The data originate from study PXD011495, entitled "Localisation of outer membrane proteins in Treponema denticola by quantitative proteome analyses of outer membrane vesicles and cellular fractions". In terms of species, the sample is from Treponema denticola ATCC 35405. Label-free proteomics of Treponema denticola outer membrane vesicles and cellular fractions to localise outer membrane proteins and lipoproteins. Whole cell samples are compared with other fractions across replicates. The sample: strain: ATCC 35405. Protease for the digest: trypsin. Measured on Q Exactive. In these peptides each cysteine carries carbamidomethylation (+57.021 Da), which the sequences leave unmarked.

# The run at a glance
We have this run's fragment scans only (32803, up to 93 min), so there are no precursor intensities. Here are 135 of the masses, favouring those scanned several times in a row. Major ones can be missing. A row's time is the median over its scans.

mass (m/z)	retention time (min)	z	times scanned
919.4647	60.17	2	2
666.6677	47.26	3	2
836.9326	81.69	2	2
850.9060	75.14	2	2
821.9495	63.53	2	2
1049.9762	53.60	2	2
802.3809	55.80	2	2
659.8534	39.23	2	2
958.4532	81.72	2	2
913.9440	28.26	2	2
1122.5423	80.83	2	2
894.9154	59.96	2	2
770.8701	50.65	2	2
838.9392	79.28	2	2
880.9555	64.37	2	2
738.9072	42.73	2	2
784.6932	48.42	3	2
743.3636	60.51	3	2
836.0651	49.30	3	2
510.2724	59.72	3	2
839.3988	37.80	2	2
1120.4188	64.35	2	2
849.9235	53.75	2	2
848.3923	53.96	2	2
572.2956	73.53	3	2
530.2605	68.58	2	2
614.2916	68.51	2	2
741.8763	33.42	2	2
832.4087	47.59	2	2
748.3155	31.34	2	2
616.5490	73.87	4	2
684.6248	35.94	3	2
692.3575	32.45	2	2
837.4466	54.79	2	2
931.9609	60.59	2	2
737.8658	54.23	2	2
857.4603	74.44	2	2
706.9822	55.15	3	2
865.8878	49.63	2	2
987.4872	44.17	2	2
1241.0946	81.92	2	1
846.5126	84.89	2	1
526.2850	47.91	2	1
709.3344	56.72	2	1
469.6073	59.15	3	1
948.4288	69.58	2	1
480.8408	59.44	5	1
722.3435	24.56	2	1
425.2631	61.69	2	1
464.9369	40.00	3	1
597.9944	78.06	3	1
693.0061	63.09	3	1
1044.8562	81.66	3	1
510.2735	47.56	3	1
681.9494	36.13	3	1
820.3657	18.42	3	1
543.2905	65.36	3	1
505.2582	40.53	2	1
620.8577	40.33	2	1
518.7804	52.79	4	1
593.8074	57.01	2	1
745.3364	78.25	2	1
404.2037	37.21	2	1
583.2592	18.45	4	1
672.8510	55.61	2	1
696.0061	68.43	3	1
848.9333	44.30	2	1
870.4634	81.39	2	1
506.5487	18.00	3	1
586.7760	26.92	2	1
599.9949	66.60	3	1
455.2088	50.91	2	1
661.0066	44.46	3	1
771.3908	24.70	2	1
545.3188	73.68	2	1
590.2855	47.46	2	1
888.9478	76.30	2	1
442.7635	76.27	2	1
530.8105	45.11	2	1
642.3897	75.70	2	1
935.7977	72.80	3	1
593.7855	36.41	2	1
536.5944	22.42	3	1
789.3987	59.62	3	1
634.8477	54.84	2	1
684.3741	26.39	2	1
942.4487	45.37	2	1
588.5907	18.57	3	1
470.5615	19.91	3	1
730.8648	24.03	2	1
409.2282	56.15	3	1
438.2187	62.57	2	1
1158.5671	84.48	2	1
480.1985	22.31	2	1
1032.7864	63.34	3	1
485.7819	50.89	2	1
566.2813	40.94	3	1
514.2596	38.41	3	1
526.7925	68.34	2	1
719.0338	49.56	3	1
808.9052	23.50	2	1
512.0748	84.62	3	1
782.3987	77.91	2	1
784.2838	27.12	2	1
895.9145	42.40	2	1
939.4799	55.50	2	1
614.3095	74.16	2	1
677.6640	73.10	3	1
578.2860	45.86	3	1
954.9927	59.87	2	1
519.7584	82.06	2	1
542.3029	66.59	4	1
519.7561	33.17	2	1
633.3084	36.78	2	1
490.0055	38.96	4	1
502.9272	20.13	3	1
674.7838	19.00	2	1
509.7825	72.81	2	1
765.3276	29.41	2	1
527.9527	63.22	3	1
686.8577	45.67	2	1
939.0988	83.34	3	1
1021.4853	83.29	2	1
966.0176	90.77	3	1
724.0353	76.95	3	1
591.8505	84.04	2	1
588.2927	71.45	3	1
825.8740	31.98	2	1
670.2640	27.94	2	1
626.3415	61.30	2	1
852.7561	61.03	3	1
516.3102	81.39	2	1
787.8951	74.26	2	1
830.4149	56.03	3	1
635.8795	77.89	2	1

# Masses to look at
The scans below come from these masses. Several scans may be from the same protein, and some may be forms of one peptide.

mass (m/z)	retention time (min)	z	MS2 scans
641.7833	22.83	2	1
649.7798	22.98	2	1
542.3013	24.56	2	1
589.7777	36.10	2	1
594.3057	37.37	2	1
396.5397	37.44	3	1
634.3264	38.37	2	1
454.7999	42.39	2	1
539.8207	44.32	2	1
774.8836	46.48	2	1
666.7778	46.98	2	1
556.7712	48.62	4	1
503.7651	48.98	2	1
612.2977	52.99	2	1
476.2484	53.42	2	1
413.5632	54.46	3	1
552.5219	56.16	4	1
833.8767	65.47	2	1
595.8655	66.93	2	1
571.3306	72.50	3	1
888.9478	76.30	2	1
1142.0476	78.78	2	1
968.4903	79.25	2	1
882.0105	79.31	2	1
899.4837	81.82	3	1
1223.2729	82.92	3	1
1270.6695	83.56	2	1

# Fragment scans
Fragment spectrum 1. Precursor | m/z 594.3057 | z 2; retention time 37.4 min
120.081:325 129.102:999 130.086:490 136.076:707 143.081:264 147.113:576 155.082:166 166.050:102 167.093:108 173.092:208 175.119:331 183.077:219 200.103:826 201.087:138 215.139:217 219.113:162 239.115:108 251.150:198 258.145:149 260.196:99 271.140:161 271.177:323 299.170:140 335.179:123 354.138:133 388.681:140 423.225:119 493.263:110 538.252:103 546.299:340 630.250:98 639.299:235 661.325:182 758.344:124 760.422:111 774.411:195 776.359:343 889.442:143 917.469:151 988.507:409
Fragment assignments: y1 = 147.113, y3 = 423.225, y4 = 538.252, y5 = 639.299, y6 = 776.359, y6(2+) = 388.681, y7 = 889.442, y8 = 988.507, b2 = 143.081, b3 = 200.103, b4 = 299.170, y1-H2O = 129.102, y1-NH3 = 130.086, y2-H2O = 258.145, y6-H2O = 758.344, a4 = 271.177, HT internal = 239.115, IH internal = 251.150, HTD internal = 354.138, imm. F = 120.081
Peptide call: AAGVIHTDFEK (99%)
Source protein: Ribosome-binding ATPase YchF (ychF, Q73QY8)

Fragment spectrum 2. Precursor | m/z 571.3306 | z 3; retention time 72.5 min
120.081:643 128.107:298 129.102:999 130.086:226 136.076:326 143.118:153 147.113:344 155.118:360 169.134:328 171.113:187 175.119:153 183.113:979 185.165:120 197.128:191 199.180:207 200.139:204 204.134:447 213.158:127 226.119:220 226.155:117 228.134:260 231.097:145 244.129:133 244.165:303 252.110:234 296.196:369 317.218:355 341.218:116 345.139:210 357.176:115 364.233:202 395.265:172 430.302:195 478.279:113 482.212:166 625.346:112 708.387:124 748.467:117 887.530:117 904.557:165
Fragment assignments: y1 = 147.113, y2 = 204.134, y3 = 317.218, y4 = 430.302, y8 = 887.530, b3 = 364.233, b4 = 478.279, b5 = 625.346, y1-H2O = 129.102, y1-NH3 = 130.086, b6-H2O = 708.387, a2 = 199.180, NII internal = 341.218, TEN internal = 345.139, ENI internal = 357.176, imm. F = 120.081
Peptide call: LIHNFTVTENIILGK (99%)
Source protein: ABC transporter, ATP-binding protein (TDE_1949, Q73LB6)

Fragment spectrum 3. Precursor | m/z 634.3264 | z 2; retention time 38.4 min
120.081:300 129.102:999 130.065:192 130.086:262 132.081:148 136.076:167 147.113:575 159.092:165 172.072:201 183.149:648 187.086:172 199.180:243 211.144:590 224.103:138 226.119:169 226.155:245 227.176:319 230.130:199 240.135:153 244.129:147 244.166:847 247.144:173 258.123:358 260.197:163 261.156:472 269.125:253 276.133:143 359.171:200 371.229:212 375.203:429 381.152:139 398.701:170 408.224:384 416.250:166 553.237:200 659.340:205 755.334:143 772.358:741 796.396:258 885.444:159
Fragment assignments: y1 = 147.113, y2 = 244.166, y4 = 416.250, y7 = 659.340, y8 = 796.396, y8(2+) = 398.701, b2 = 258.123, b3 = 359.171, y1-H2O = 129.102, y1-NH3 = 130.086, y2-H2O = 226.155, a2 = 230.130, HAGD internal = 381.152, imm. W = 159.092
Peptide call: AWTIHAGDTAPK (99%)
Source protein: Ribosome-binding ATPase YchF (ychF, Q73QY8)

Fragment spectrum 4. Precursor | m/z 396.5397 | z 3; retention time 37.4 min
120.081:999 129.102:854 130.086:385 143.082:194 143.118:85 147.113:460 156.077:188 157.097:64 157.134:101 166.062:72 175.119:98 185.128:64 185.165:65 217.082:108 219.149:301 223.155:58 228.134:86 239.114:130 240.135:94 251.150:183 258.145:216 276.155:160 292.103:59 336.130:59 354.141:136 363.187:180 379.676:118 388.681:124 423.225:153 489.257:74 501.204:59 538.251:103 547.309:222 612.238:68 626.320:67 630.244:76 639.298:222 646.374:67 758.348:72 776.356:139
Same neutral mass as scan 1, at another charge and at about the same time. Shared peaks include scan 1's b2, y1, y3, y4, y5, y6 and y6(2+).
Fragment assignments: y1 = 147.113, y2 = 276.155, y3 = 423.225, y4 = 538.251, y5 = 639.298, y6 = 776.356, y6(2+) = 388.681, b2 = 143.082, y1-H2O = 129.102, y1-NH3 = 130.086, y2-H2O = 258.145, y6-H2O = 758.348, y6-H2O(2+) = 379.676, GV internal = 157.097, TD internal = 217.082, IH-CO internal = 223.155, AGV internal = 228.134, HT internal = 239.114, IH internal = 251.150, HTD-H2O internal = 336.130, HTD internal = 354.141, imm. F = 120.081
Peptide call: AAGVIHTDFEK (99%)
Source protein: Ribosome-binding ATPase YchF (ychF, Q73QY8)

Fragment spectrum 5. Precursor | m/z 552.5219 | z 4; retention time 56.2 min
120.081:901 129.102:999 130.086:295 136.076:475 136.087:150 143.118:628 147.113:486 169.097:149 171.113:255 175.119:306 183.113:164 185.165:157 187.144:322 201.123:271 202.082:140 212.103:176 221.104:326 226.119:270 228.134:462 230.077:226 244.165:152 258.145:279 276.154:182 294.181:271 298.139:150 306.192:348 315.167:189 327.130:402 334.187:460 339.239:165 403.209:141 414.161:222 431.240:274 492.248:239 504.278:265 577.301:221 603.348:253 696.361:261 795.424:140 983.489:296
Fragment assignments: y1 = 147.113, y2 = 294.181, y3 = 431.240, y5 = 696.361, y6 = 795.424, y8 = 983.489, y8(2+) = 492.248, y10(2+) = 577.301, b2 = 228.134, b3 = 315.167, y1-H2O = 129.102, y1-NH3 = 130.086, b3-NH3 = 298.139, PND internal = 327.130, SPND internal = 414.161, imm. F = 120.081
Peptide call: INSPNDANDLGIGMVHQHFK (90%)
Source protein: ABC transporter, ATP-binding protein (TDE_1949, Q73LB6)

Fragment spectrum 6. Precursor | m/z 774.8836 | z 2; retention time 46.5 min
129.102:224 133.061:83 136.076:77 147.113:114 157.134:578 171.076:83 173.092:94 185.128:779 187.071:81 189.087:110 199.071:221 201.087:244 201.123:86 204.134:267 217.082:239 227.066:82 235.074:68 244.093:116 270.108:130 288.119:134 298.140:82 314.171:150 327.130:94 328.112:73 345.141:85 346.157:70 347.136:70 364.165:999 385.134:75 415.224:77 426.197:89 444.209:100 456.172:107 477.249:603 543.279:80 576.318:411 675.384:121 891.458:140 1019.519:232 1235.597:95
Fragment assignments: y1 = 147.113, y2 = 204.134, y3 = 364.165, y4 = 477.249, y5 = 576.318, y6 = 675.384, y8 = 891.458, y10 = 1019.519, y12 = 1235.597, b2 = 185.128, b3 = 314.171, y1-H2O = 129.102, y3-NH3 = 347.136, a2 = 157.134, AE-CO internal = 173.092, EG internal = 187.071, ES-CO internal = 189.087, ES-H2O internal = 199.071, AE internal = 201.087, TV internal = 201.123, ES internal = 217.082, GAD internal = 244.093, AES-H2O internal = 270.108, AES internal = 288.119, SEGA internal = 345.141
Peptide call: IAESEGADTVVICGK (99%)
Source protein: Ribosome-binding ATPase YchF (ychF, Q73QY8)

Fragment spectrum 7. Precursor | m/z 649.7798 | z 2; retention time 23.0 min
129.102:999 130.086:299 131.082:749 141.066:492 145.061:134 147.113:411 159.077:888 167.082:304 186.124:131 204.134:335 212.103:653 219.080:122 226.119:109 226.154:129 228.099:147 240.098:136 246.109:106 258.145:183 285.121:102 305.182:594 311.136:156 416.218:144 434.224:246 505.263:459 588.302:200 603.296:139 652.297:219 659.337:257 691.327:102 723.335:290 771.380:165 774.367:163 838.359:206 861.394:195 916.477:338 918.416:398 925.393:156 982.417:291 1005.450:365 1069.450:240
Fragment assignments: y1 = 147.113, y2 = 204.134, y3 = 305.182, y4 = 434.224, y5 = 505.263, y6 = 652.297, y7 = 723.335, y8 = 838.359, y9 = 925.393, y10 = 982.417, y11 = 1069.450, b2 = 159.077, y1-H2O = 129.102, y1-NH3 = 130.086, y2-H2O = 186.124, y4-H2O = 416.218, y6-CH4SO = 588.302, y7-CH4SO = 659.337, y8-CH4SO = 774.367, y9-CH4SO = 861.394, y10-CH4SO = 918.416, y11-CH4SO = 1005.450, b2-H2O = 141.066, b3-H2O = 212.103, a2 = 131.082, SG internal = 145.061, AM[Oxidation] internal = 219.080, SAS-H2O internal = 228.099, SAS internal = 246.109
Peptide call: ASASGSDAM[Oxidation]AETGK (99%)
Source protein: V-type ATPase, K subunit (atpK, Q73M31)

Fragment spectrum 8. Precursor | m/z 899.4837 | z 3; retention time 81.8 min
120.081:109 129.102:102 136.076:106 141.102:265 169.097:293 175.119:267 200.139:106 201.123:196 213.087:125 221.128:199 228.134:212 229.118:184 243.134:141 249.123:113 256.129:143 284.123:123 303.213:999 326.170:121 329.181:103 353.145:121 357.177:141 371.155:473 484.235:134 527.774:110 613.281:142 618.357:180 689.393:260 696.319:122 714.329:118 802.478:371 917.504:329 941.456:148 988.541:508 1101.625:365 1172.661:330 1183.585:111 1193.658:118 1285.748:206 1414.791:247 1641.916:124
Fragment assignments: y1 = 175.119, y2 = 303.213, y5 = 618.357, y6 = 689.393, y7 = 802.478, y8 = 917.504, y9 = 988.541, y10 = 1101.625, y11 = 1172.661, y12 = 1285.748, y13 = 1414.791, y15 = 1641.916, b2 = 229.118, b3 = 326.170, b5 = 484.235, a2 = 201.123, PA-CO internal = 141.102, PA internal = 169.097, IN-CO internal = 200.139, DP internal = 213.087, IN internal = 228.134, IE internal = 243.134, PAS internal = 256.129, DPA internal = 284.123, TIN internal = 329.181, NIE internal = 357.177, DPAS internal = 371.155, PASDIE internal = 613.281
Peptide call: IDPASDIETINIELALADLASLDKR (99%)
Source protein: Ribosome-binding ATPase YchF (ychF, Q73QY8)

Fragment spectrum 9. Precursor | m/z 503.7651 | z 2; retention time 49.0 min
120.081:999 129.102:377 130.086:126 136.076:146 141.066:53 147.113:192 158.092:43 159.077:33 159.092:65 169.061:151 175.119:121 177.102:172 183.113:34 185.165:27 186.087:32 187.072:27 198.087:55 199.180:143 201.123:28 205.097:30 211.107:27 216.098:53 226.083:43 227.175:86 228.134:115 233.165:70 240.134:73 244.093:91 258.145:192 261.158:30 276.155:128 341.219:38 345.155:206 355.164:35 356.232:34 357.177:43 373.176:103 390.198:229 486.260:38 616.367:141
Fragment assignments: y1 = 147.113, y2 = 276.155, y3 = 390.198, y5 = 616.367, b2 = 187.072, b3 = 244.093, y1-H2O = 129.102, y1-NH3 = 130.086, y2-H2O = 258.145, y3-NH3 = 373.176, y4-NH3 = 486.260, b2-H2O = 169.061, b3-H2O = 226.083, a2 = 159.077, a3 = 216.098, GF-CO internal = 177.102, IL-CO internal = 199.180, GF internal = 205.097, IL internal = 227.175, LN internal = 228.134, FI-CO internal = 233.165, FI internal = 261.158, ILN internal = 341.219, LNE internal = 357.177, imm. F = 120.081
Peptide call: EGGFILNEK (90%)
Source protein: ABC transporter, ATP-binding protein (TDE_1949, Q73LB6)

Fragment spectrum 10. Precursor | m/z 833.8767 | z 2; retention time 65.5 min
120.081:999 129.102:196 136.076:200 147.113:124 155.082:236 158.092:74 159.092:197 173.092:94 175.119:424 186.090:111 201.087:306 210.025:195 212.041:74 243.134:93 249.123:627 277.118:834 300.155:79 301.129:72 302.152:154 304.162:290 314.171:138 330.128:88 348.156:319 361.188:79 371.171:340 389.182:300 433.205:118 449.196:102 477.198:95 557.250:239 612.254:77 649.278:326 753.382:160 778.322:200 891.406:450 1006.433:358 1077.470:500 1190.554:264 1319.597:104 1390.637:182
Fragment assignments: y1 = 175.119, y2 = 304.162, y3 = 433.205, y5 = 649.278, y6 = 778.322, y7 = 891.406, y8 = 1006.433, y9 = 1077.470, y10 = 1190.554, y11 = 1319.597, y12 = 1390.637, b2 = 277.118, b3 = 348.156, b4 = 477.198, y1-NH3 = 158.092, a2 = 249.123, EA-CO internal = 173.092, EA internal = 201.087, EL internal = 243.134, LAD internal = 300.155, AEL internal = 314.171, EAE internal = 330.128, imm. F = 120.081
Peptide call: FEAELADLESEEER (99%)
Source protein: Ribosome-binding ATPase YchF (ychF, Q73QY8)

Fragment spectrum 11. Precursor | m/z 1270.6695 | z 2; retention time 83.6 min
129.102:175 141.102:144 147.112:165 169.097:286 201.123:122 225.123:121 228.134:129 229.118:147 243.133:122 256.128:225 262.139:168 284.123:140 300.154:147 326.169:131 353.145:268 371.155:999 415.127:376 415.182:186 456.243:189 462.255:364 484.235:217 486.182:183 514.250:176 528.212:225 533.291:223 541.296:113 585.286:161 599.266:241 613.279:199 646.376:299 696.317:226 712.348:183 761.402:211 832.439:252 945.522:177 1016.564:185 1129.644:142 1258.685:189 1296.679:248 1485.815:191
Against scan 8, the neutral mass is about 156.10 Da lighter. The peaks in common include scan 8's b2, b3 and b5. Shifted by that mass: scan 8's y2 to 147.112 (y1 here), y5 to 462.255 (y4 here), y6 to 533.291 (y5 here), y7 to 646.376 (y6 here), y8 to 761.402 (y7 here).
Fragment assignments: y1 = 147.112, y2 = 262.139, y4 = 462.255, y5 = 533.291, y6 = 646.376, y7 = 761.402, y8 = 832.439, y9 = 945.522, y10 = 1016.564, y11 = 1129.644, y12 = 1258.685, y14 = 1485.815, b2 = 229.118, b3 = 326.169, b5 = 484.235, b6 = 599.266, b7 = 712.348, y1-H2O = 129.102, a2 = 201.123, a5 = 456.243, PA-CO internal = 141.102, PA internal = 169.097, IE-H2O internal = 225.123, IN internal = 228.134, IE internal = 243.133, PAS internal = 256.128, DPA internal = 284.123, LAD internal = 300.154, DPAS internal = 371.155, PASDIE internal = 613.279
Peptide call: IDPASDIETINIELALADLASLDK (99%)
Source protein: Ribosome-binding ATPase YchF (ychF, Q73QY8)

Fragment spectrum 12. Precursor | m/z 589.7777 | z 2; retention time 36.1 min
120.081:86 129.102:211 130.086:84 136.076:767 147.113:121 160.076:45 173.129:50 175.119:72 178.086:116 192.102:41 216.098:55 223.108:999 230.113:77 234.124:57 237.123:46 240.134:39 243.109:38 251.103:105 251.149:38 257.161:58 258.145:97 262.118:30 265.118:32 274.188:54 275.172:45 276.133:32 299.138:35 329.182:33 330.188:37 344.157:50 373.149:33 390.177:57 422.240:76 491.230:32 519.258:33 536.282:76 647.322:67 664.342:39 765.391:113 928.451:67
Fragment assignments: y1 = 147.113, y2 = 275.172, y3 = 422.240, y4 = 536.282, y5 = 664.342, y6 = 765.391, y7 = 928.451, b2 = 251.103, y1-H2O = 129.102, y1-NH3 = 130.086, y2-H2O = 257.161, y2-NH3 = 258.145, y4-NH3 = 519.258, y5-NH3 = 647.322, a2 = 223.108, TQ internal = 230.113, NF-CO internal = 234.124, YT-CO internal = 237.123, QN internal = 243.109, NF internal = 262.118, YT internal = 265.118, FQ internal = 276.133, TQN internal = 344.157, QNF internal = 390.177, imm. F = 120.081, imm. Y = 136.076
Peptide call: SYYTQNFQK (99%)
Source protein: ABC transporter, ATP-binding protein (TDE_1949, Q73LB6)

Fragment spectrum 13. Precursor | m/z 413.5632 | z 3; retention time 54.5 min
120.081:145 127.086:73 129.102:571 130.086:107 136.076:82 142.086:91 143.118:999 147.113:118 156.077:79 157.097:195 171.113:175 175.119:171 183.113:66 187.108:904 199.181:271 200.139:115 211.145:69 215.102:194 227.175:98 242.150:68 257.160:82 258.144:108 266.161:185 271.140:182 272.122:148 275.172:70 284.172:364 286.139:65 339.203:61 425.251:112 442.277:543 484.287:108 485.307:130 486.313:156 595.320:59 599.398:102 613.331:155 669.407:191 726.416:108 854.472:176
Fragment assignments: y1 = 147.113, y2 = 284.172, y4 = 484.287, y5 = 613.331, y6 = 726.416, y8 = 854.472, b2 = 171.113, b3 = 286.139, y1-H2O = 129.102, y1-NH3 = 130.086, y2-H2O = 266.161, y5-H2O = 595.320, a2 = 143.118, a3 = 258.144, GAI internal = 242.150, DVG internal = 272.122
Peptide call: GLDVGAIESIHK (99%)
Source protein: ABC transporter, ATP-binding protein (TDE_1949, Q73LB6)

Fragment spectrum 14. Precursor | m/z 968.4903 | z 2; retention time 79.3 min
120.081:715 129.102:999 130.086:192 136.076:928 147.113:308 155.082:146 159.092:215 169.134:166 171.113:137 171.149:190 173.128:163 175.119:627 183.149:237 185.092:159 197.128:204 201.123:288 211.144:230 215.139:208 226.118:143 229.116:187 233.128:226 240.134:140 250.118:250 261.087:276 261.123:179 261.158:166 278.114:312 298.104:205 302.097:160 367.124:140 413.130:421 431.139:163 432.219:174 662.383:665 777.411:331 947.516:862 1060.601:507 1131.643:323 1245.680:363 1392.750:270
Fragment assignments: y1 = 175.119, y6 = 662.383, y7 = 777.411, y9 = 947.516, y10 = 1060.601, y11 = 1131.643, y12 = 1245.680, y13 = 1392.750, b4 = 431.139, b3-H2O = 298.104, b4-H2O = 413.130, LG internal = 171.113, DL-CO internal = 201.123, DL internal = 229.116, LF internal = 261.158, ADD internal = 302.097, imm. F = 120.081
Peptide call: EADDLFNALGIDTTTAIR (99%)
Source protein: DNA-damage-inducible protein J (TDE_0302, Q73QZ1)

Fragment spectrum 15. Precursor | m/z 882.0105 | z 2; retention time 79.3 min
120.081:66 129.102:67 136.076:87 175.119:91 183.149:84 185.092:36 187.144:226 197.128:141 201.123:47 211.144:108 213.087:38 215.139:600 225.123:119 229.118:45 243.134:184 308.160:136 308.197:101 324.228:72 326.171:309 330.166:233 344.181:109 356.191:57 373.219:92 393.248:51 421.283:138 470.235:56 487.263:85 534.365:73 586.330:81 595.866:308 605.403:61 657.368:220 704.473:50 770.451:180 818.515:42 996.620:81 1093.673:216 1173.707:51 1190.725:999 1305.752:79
Fragment assignments: y1 = 175.119, y3 = 373.219, y4 = 487.263, y5 = 586.330, y6 = 657.368, y7 = 770.451, y9 = 996.620, y10 = 1093.673, y11 = 1190.725, y11(2+) = 595.866, y12 = 1305.752, b2 = 243.134, b3 = 344.181, y3-NH3 = 356.191, y4-NH3 = 470.235, y11-NH3 = 1173.707, b2-H2O = 225.123, b3-H2O = 326.171, a2 = 215.139, PL-CO internal = 183.149, DP-CO internal = 185.092, LD-CO internal = 201.123, PL internal = 211.144, DP internal = 213.087, LD internal = 229.118, PPL internal = 308.197, PLL internal = 324.228, TLD internal = 330.166, PPLL internal = 421.283, PPLLI internal = 534.365, PPLLIA internal = 605.403
Peptide call: EITLDPPLLIAVNPTR selected as M+1 (99%)
Source protein: ABC transporter, ATP-binding protein (TDE_1949, Q73LB6)

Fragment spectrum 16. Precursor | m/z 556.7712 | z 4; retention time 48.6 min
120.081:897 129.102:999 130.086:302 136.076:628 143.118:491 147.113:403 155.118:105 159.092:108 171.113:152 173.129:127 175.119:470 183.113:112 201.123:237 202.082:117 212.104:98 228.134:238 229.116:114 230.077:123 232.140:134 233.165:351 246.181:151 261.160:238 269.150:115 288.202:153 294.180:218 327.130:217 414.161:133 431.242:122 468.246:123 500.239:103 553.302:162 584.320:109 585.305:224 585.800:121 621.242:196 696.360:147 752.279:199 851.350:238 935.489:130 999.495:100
Fragment assignments: y1 = 147.113, y2 = 294.180, y3 = 431.242, y5 = 696.360, y8 = 999.495, y8(2+) = 500.239, y10(2+) = 585.305, b2 = 228.134, y1-H2O = 129.102, y1-NH3 = 130.086, y8-CH4SO = 935.489, y8-CH4SO(2+) = 468.246, y10-CH4SO(2+) = 553.302, PND internal = 327.130, SPND internal = 414.161, imm. F = 120.081
Peptide call: INSPNDANDLGIGM[Oxidation]VHQHFK selected as M+1 (90%)
Source protein: ABC transporter, ATP-binding protein (TDE_1949, Q73LB6)

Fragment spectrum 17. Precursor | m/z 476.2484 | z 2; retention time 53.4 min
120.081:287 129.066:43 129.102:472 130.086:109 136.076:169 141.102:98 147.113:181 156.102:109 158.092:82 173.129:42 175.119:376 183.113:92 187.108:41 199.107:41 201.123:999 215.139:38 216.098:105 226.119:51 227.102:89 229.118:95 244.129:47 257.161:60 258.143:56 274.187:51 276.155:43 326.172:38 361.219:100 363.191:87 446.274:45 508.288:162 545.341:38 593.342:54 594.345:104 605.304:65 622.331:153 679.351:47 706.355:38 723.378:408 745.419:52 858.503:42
Fragment assignments: y1 = 175.119, y2 = 274.187, y3 = 361.219, y4 = 508.288, y5 = 622.331, y6 = 723.378, b2 = 229.118, y1-NH3 = 158.092, y2-NH3 = 257.161, y5-NH3 = 605.304, y6-NH3 = 706.355, a2 = 201.123, SV internal = 187.108, IT internal = 215.139, TN internal = 216.098, imm. F = 120.081
Peptide call: DITNFSVR (99%)
Source protein: ABC transporter, ATP-binding protein (TDE_1949, Q73LB6)

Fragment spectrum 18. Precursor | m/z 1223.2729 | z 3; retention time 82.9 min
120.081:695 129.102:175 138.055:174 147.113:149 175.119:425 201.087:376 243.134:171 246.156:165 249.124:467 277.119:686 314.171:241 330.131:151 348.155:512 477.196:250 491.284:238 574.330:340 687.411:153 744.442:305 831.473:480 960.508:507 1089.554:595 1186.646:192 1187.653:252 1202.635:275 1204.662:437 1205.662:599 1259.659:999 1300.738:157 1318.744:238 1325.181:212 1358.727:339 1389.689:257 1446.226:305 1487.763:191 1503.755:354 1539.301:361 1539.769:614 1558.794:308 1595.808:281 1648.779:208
Fragment assignments: y1 = 175.119, y2 = 246.156, y5 = 574.330, y6 = 687.411, y7 = 744.442, y8 = 831.473, y9 = 960.508, y10 = 1089.554, y11 = 1202.635, y12 = 1259.659, y13 = 1358.727, y14 = 1487.763, y15 = 1558.794, y24(2+) = 1325.181, y25(2+) = 1389.689, y26(2+) = 1446.226, y27(2+) = 1503.755, y29(2+) = 1595.808, b2 = 277.119, b3 = 348.155, b4 = 477.196, a2 = 249.124, EA internal = 201.087, EL internal = 243.134, AEL internal = 314.171, EAE internal = 330.131, imm. F = 120.081
Peptide call: FEAELADLESEEERLSFLAEVGLEESGLSQLAR selected as M+1 (99%)
Source protein: Ribosome-binding ATPase YchF (ychF, Q73QY8)

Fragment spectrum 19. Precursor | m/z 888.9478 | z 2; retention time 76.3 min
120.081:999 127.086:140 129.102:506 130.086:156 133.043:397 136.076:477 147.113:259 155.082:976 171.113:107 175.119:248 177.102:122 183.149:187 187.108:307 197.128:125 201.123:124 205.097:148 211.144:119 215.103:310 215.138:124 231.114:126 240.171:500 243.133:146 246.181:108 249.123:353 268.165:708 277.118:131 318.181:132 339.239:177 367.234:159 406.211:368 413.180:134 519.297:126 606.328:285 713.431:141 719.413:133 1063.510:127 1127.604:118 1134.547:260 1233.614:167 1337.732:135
Fragment assignments: y1 = 147.113, y2 = 246.181, y3 = 406.211, y4 = 519.297, y5 = 606.328, y6 = 719.413, y9 = 1063.510, y10 = 1134.547, y11 = 1233.614, b2 = 277.118, y1-H2O = 129.102, y1-NH3 = 130.086, b4-H2O = 413.180, a2 = 249.123, PGI internal = 268.165, PGIV internal = 367.234, imm. F = 120.081, imm. C(cam) = 133.043
Peptide call: EFPGIVANDDISLCVK (99%)
Source protein: ABC transporter, ATP-binding protein (TDE_1949, Q73LB6)

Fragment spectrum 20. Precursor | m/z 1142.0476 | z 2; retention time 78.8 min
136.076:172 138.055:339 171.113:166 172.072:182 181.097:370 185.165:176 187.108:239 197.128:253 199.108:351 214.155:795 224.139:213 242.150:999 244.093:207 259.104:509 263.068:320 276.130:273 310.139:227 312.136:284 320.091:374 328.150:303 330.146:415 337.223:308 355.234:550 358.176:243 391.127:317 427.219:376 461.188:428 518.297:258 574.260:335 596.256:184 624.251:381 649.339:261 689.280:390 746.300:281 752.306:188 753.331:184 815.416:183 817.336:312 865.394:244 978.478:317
Fragment assignments: none made
Peptide call: no reliable match

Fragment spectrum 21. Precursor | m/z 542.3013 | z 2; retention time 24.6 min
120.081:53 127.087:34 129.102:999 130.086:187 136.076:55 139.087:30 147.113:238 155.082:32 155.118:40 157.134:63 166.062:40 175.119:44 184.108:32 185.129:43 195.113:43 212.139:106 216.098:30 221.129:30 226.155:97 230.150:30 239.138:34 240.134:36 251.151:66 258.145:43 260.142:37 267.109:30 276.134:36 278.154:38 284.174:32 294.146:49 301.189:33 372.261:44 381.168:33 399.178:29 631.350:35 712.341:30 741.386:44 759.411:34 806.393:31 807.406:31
Fragment assignments: y1 = 147.113, y3 = 372.261, b2 = 185.129, b6 = 712.341, y1-H2O = 129.102, y1-NH3 = 130.086, a2 = 157.134, HFN internal = 399.178, imm. F = 120.081
Peptide call: LAEHFNPKK (90%)
Source protein: Ribosome-binding ATPase YchF (ychF, Q73QY8)

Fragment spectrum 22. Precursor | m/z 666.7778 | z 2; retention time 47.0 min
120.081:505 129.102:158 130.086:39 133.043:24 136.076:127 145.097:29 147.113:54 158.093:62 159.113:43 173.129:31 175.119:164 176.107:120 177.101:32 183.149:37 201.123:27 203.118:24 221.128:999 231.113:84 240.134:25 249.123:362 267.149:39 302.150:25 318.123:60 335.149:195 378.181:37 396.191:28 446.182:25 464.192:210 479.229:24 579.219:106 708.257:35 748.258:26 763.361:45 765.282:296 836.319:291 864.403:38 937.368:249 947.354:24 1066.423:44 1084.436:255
Fragment assignments: y1 = 175.119, y2 = 335.149, y3 = 464.192, y4 = 579.219, y5 = 708.257, y6 = 765.282, y7 = 836.319, y8 = 937.368, y9 = 1084.436, b2 = 249.123, b3 = 396.191, y1-NH3 = 158.093, y2-NH3 = 318.123, y3-H2O = 446.182, y6-NH3 = 748.258, y9-H2O = 1066.423, b2-H2O = 231.113, b3-H2O = 378.181, b4-H2O = 479.229, a2 = 221.128, imm. F = 120.081, imm. C(cam) = 133.043
Peptide call: TFFTAGEDECR (99%)
Source protein: Ribosome-binding ATPase YchF (ychF, Q73QY8)

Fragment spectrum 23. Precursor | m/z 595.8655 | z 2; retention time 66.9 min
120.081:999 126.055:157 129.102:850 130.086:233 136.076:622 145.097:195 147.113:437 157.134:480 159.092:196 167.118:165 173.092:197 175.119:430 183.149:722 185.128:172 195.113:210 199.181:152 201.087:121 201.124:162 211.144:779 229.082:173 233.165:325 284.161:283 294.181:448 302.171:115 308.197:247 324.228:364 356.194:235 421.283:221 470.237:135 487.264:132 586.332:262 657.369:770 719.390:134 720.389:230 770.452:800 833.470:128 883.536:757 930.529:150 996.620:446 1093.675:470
Fragment assignments: y1 = 175.119, y4 = 487.264, y5 = 586.332, y6 = 657.369, y7 = 770.452, y8 = 883.536, y9 = 996.620, y10 = 1093.675, b2 = 195.113, b3 = 308.197, b4 = 421.283, y3-NH3 = 356.194, y4-NH3 = 470.237, a2 = 167.118, PLL internal = 324.228
Peptide call: PPLLIAVNPTR (99%)
Source protein: ABC transporter, ATP-binding protein (TDE_1949, Q73LB6)

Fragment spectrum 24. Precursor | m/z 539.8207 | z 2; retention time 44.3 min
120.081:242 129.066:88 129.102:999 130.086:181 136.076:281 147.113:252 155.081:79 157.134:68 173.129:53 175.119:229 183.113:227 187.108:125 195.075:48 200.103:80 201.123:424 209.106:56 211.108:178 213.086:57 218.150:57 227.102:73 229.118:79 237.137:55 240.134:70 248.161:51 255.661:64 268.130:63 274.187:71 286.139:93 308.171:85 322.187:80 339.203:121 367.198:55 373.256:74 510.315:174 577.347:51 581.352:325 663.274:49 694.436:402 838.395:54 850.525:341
Fragment assignments: y1 = 175.119, y2 = 274.187, y3 = 373.256, y4 = 510.315, y5 = 581.352, y6 = 694.436, y8 = 850.525, b2 = 229.118, b3 = 286.139, b2-H2O = 211.108, b3-H2O = 268.130, b4-H2O = 367.198, a2 = 201.123, AHV internal = 308.171, IAH internal = 322.187
Peptide call: EVGVIAHVVR (99%)
Source protein: Ribosome-binding ATPase YchF (ychF, Q73QY8)

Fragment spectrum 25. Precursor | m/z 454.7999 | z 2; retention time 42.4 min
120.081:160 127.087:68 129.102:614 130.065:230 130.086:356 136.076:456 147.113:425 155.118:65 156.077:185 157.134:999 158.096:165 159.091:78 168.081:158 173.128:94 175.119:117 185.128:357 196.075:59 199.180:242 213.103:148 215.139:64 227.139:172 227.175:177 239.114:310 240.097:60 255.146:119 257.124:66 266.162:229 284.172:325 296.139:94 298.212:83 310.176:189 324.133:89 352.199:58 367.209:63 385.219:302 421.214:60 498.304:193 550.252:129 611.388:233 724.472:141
Fragment assignments: y1 = 147.113, y2 = 284.172, y3 = 385.219, y4 = 498.304, y5 = 611.388, y6 = 724.472, b2 = 185.128, b3 = 298.212, y1-H2O = 129.102, y1-NH3 = 130.086, y2-H2O = 266.162, y3-H2O = 367.209, a2 = 157.134, II-CO internal = 199.180, IT internal = 215.139, II internal = 227.175, TH internal = 239.114, ITH internal = 352.199
Peptide call: AIILITHK (99%)
Source protein: ABC transporter, ATP-binding protein (TDE_1949, Q73LB6)

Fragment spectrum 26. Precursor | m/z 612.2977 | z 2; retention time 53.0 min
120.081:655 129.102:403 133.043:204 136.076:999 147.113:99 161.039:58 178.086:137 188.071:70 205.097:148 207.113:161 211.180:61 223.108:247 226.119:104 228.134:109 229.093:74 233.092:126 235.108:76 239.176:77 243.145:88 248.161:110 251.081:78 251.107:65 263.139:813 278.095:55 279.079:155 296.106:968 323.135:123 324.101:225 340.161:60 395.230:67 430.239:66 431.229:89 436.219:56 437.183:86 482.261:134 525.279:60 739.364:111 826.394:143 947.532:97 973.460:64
Fragment assignments: y2 = 263.139, y4 = 431.229, b2 = 324.101, b3 = 437.183, a1 = 133.043, a2 = 296.106, LN internal = 228.134, NN internal = 229.093, NK internal = 243.145, imm. F = 120.081, imm. Y = 136.076
Peptide call: CYLNNKPAPF (40%)
Source protein: V-type ATPase, K subunit (atpK, Q73M31), if the peptide is right

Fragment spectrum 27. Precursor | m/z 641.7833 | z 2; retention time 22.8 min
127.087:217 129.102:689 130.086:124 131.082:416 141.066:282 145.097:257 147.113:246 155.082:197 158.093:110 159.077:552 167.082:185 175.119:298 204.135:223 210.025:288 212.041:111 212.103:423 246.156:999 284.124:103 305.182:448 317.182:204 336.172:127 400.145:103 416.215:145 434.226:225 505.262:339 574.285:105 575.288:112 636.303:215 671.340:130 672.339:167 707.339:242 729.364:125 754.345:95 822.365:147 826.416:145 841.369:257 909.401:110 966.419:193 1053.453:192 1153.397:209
Against scan 7, the neutral mass is about 15.99 Da lighter. The peaks in common include that scan's b2, y1, y2, y3, y4 and y5. Shifted by that mass: that scan's y6 to 636.303, y7 to 707.339, y8 to 822.365, y9 to 909.401, y10 to 966.419.
Fragment assignments: y1 = 147.113, y2 = 204.135, y3 = 305.182, y4 = 434.226, y5 = 505.262, y6 = 636.303, y7 = 707.339, y8 = 822.365, y9 = 909.401, y10 = 966.419, y11 = 1053.453, b2 = 159.077, y1-H2O = 129.102, y1-NH3 = 130.086, y4-H2O = 416.215, b2-H2O = 141.066, b3-H2O = 212.103, a2 = 131.082
Peptide call: ASASGSDAMAETGK (99%)
Source protein: V-type ATPase, K subunit (atpK, Q73M31)

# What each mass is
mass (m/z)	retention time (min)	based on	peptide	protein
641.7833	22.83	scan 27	ASASGSDAMAETGK	atpK
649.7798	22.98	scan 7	ASASGSDAM[Oxidation]AETGK	atpK
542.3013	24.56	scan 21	LAEHFNPKK	ychF
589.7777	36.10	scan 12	SYYTQNFQK	ABC transporter, ATP-binding protein (Q73LB6)
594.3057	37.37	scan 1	AAGVIHTDFEK	ychF
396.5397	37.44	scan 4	AAGVIHTDFEK	ychF
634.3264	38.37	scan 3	AWTIHAGDTAPK	ychF
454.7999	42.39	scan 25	AIILITHK	ABC transporter, ATP-binding protein (Q73LB6)
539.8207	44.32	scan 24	EVGVIAHVVR	ychF
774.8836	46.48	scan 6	IAESEGADTVVICGK	ychF
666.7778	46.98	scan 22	TFFTAGEDECR	ychF
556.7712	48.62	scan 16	INSPNDANDLGIGM[Oxidation]VHQHFK selected as M+1	ABC transporter, ATP-binding protein (Q73LB6)
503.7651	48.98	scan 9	EGGFILNEK	ABC transporter, ATP-binding protein (Q73LB6)
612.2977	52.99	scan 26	CYLNNKPAPF (only a guess)	atpK, if the peptide is right
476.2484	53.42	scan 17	DITNFSVR	ABC transporter, ATP-binding protein (Q73LB6)
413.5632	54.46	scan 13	GLDVGAIESIHK	ABC transporter, ATP-binding protein (Q73LB6)
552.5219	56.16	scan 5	INSPNDANDLGIGMVHQHFK	ABC transporter, ATP-binding protein (Q73LB6)
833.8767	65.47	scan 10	FEAELADLESEEER	ychF
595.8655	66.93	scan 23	PPLLIAVNPTR	ABC transporter, ATP-binding protein (Q73LB6)
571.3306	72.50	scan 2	LIHNFTVTENIILGK	ABC transporter, ATP-binding protein (Q73LB6)
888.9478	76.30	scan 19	EFPGIVANDDISLCVK	ABC transporter, ATP-binding protein (Q73LB6)
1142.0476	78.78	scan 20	unassigned	-
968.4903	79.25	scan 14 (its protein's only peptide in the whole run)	EADDLFNALGIDTTTAIR	DNA-damage-inducible protein J (Q73QZ1) (rests on one peptide)
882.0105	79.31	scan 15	EITLDPPLLIAVNPTR selected as M+1	ABC transporter, ATP-binding protein (Q73LB6)
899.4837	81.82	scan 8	IDPASDIETINIELALADLASLDKR	ychF
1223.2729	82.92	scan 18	FEAELADLESEEERLSFLAEVGLEESGLSQLAR selected as M+1	ychF
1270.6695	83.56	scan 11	IDPASDIETINIELALADLASLDK	ychF

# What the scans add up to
- Scans 1, 3, 4, 6, 8, 10, 11, 18, 21, 22 and 24: 10 peptides of Ribosome-binding ATPase YchF (ychF, Q73QY8). These scans cover residues 54-62, 96-105, 119-143, 229-276 and 286-319 of its 368 residues.
- Scans 2, 5, 9, 12, 13, 15, 16, 17, 19, 23 and 25: 10 peptides of ABC transporter, ATP-binding protein (TDE_1949, Q73LB6). These scans cover residues 16-31, 73-116, 193-200, 321-328, 361-369 and 417-444 of its 507 residues.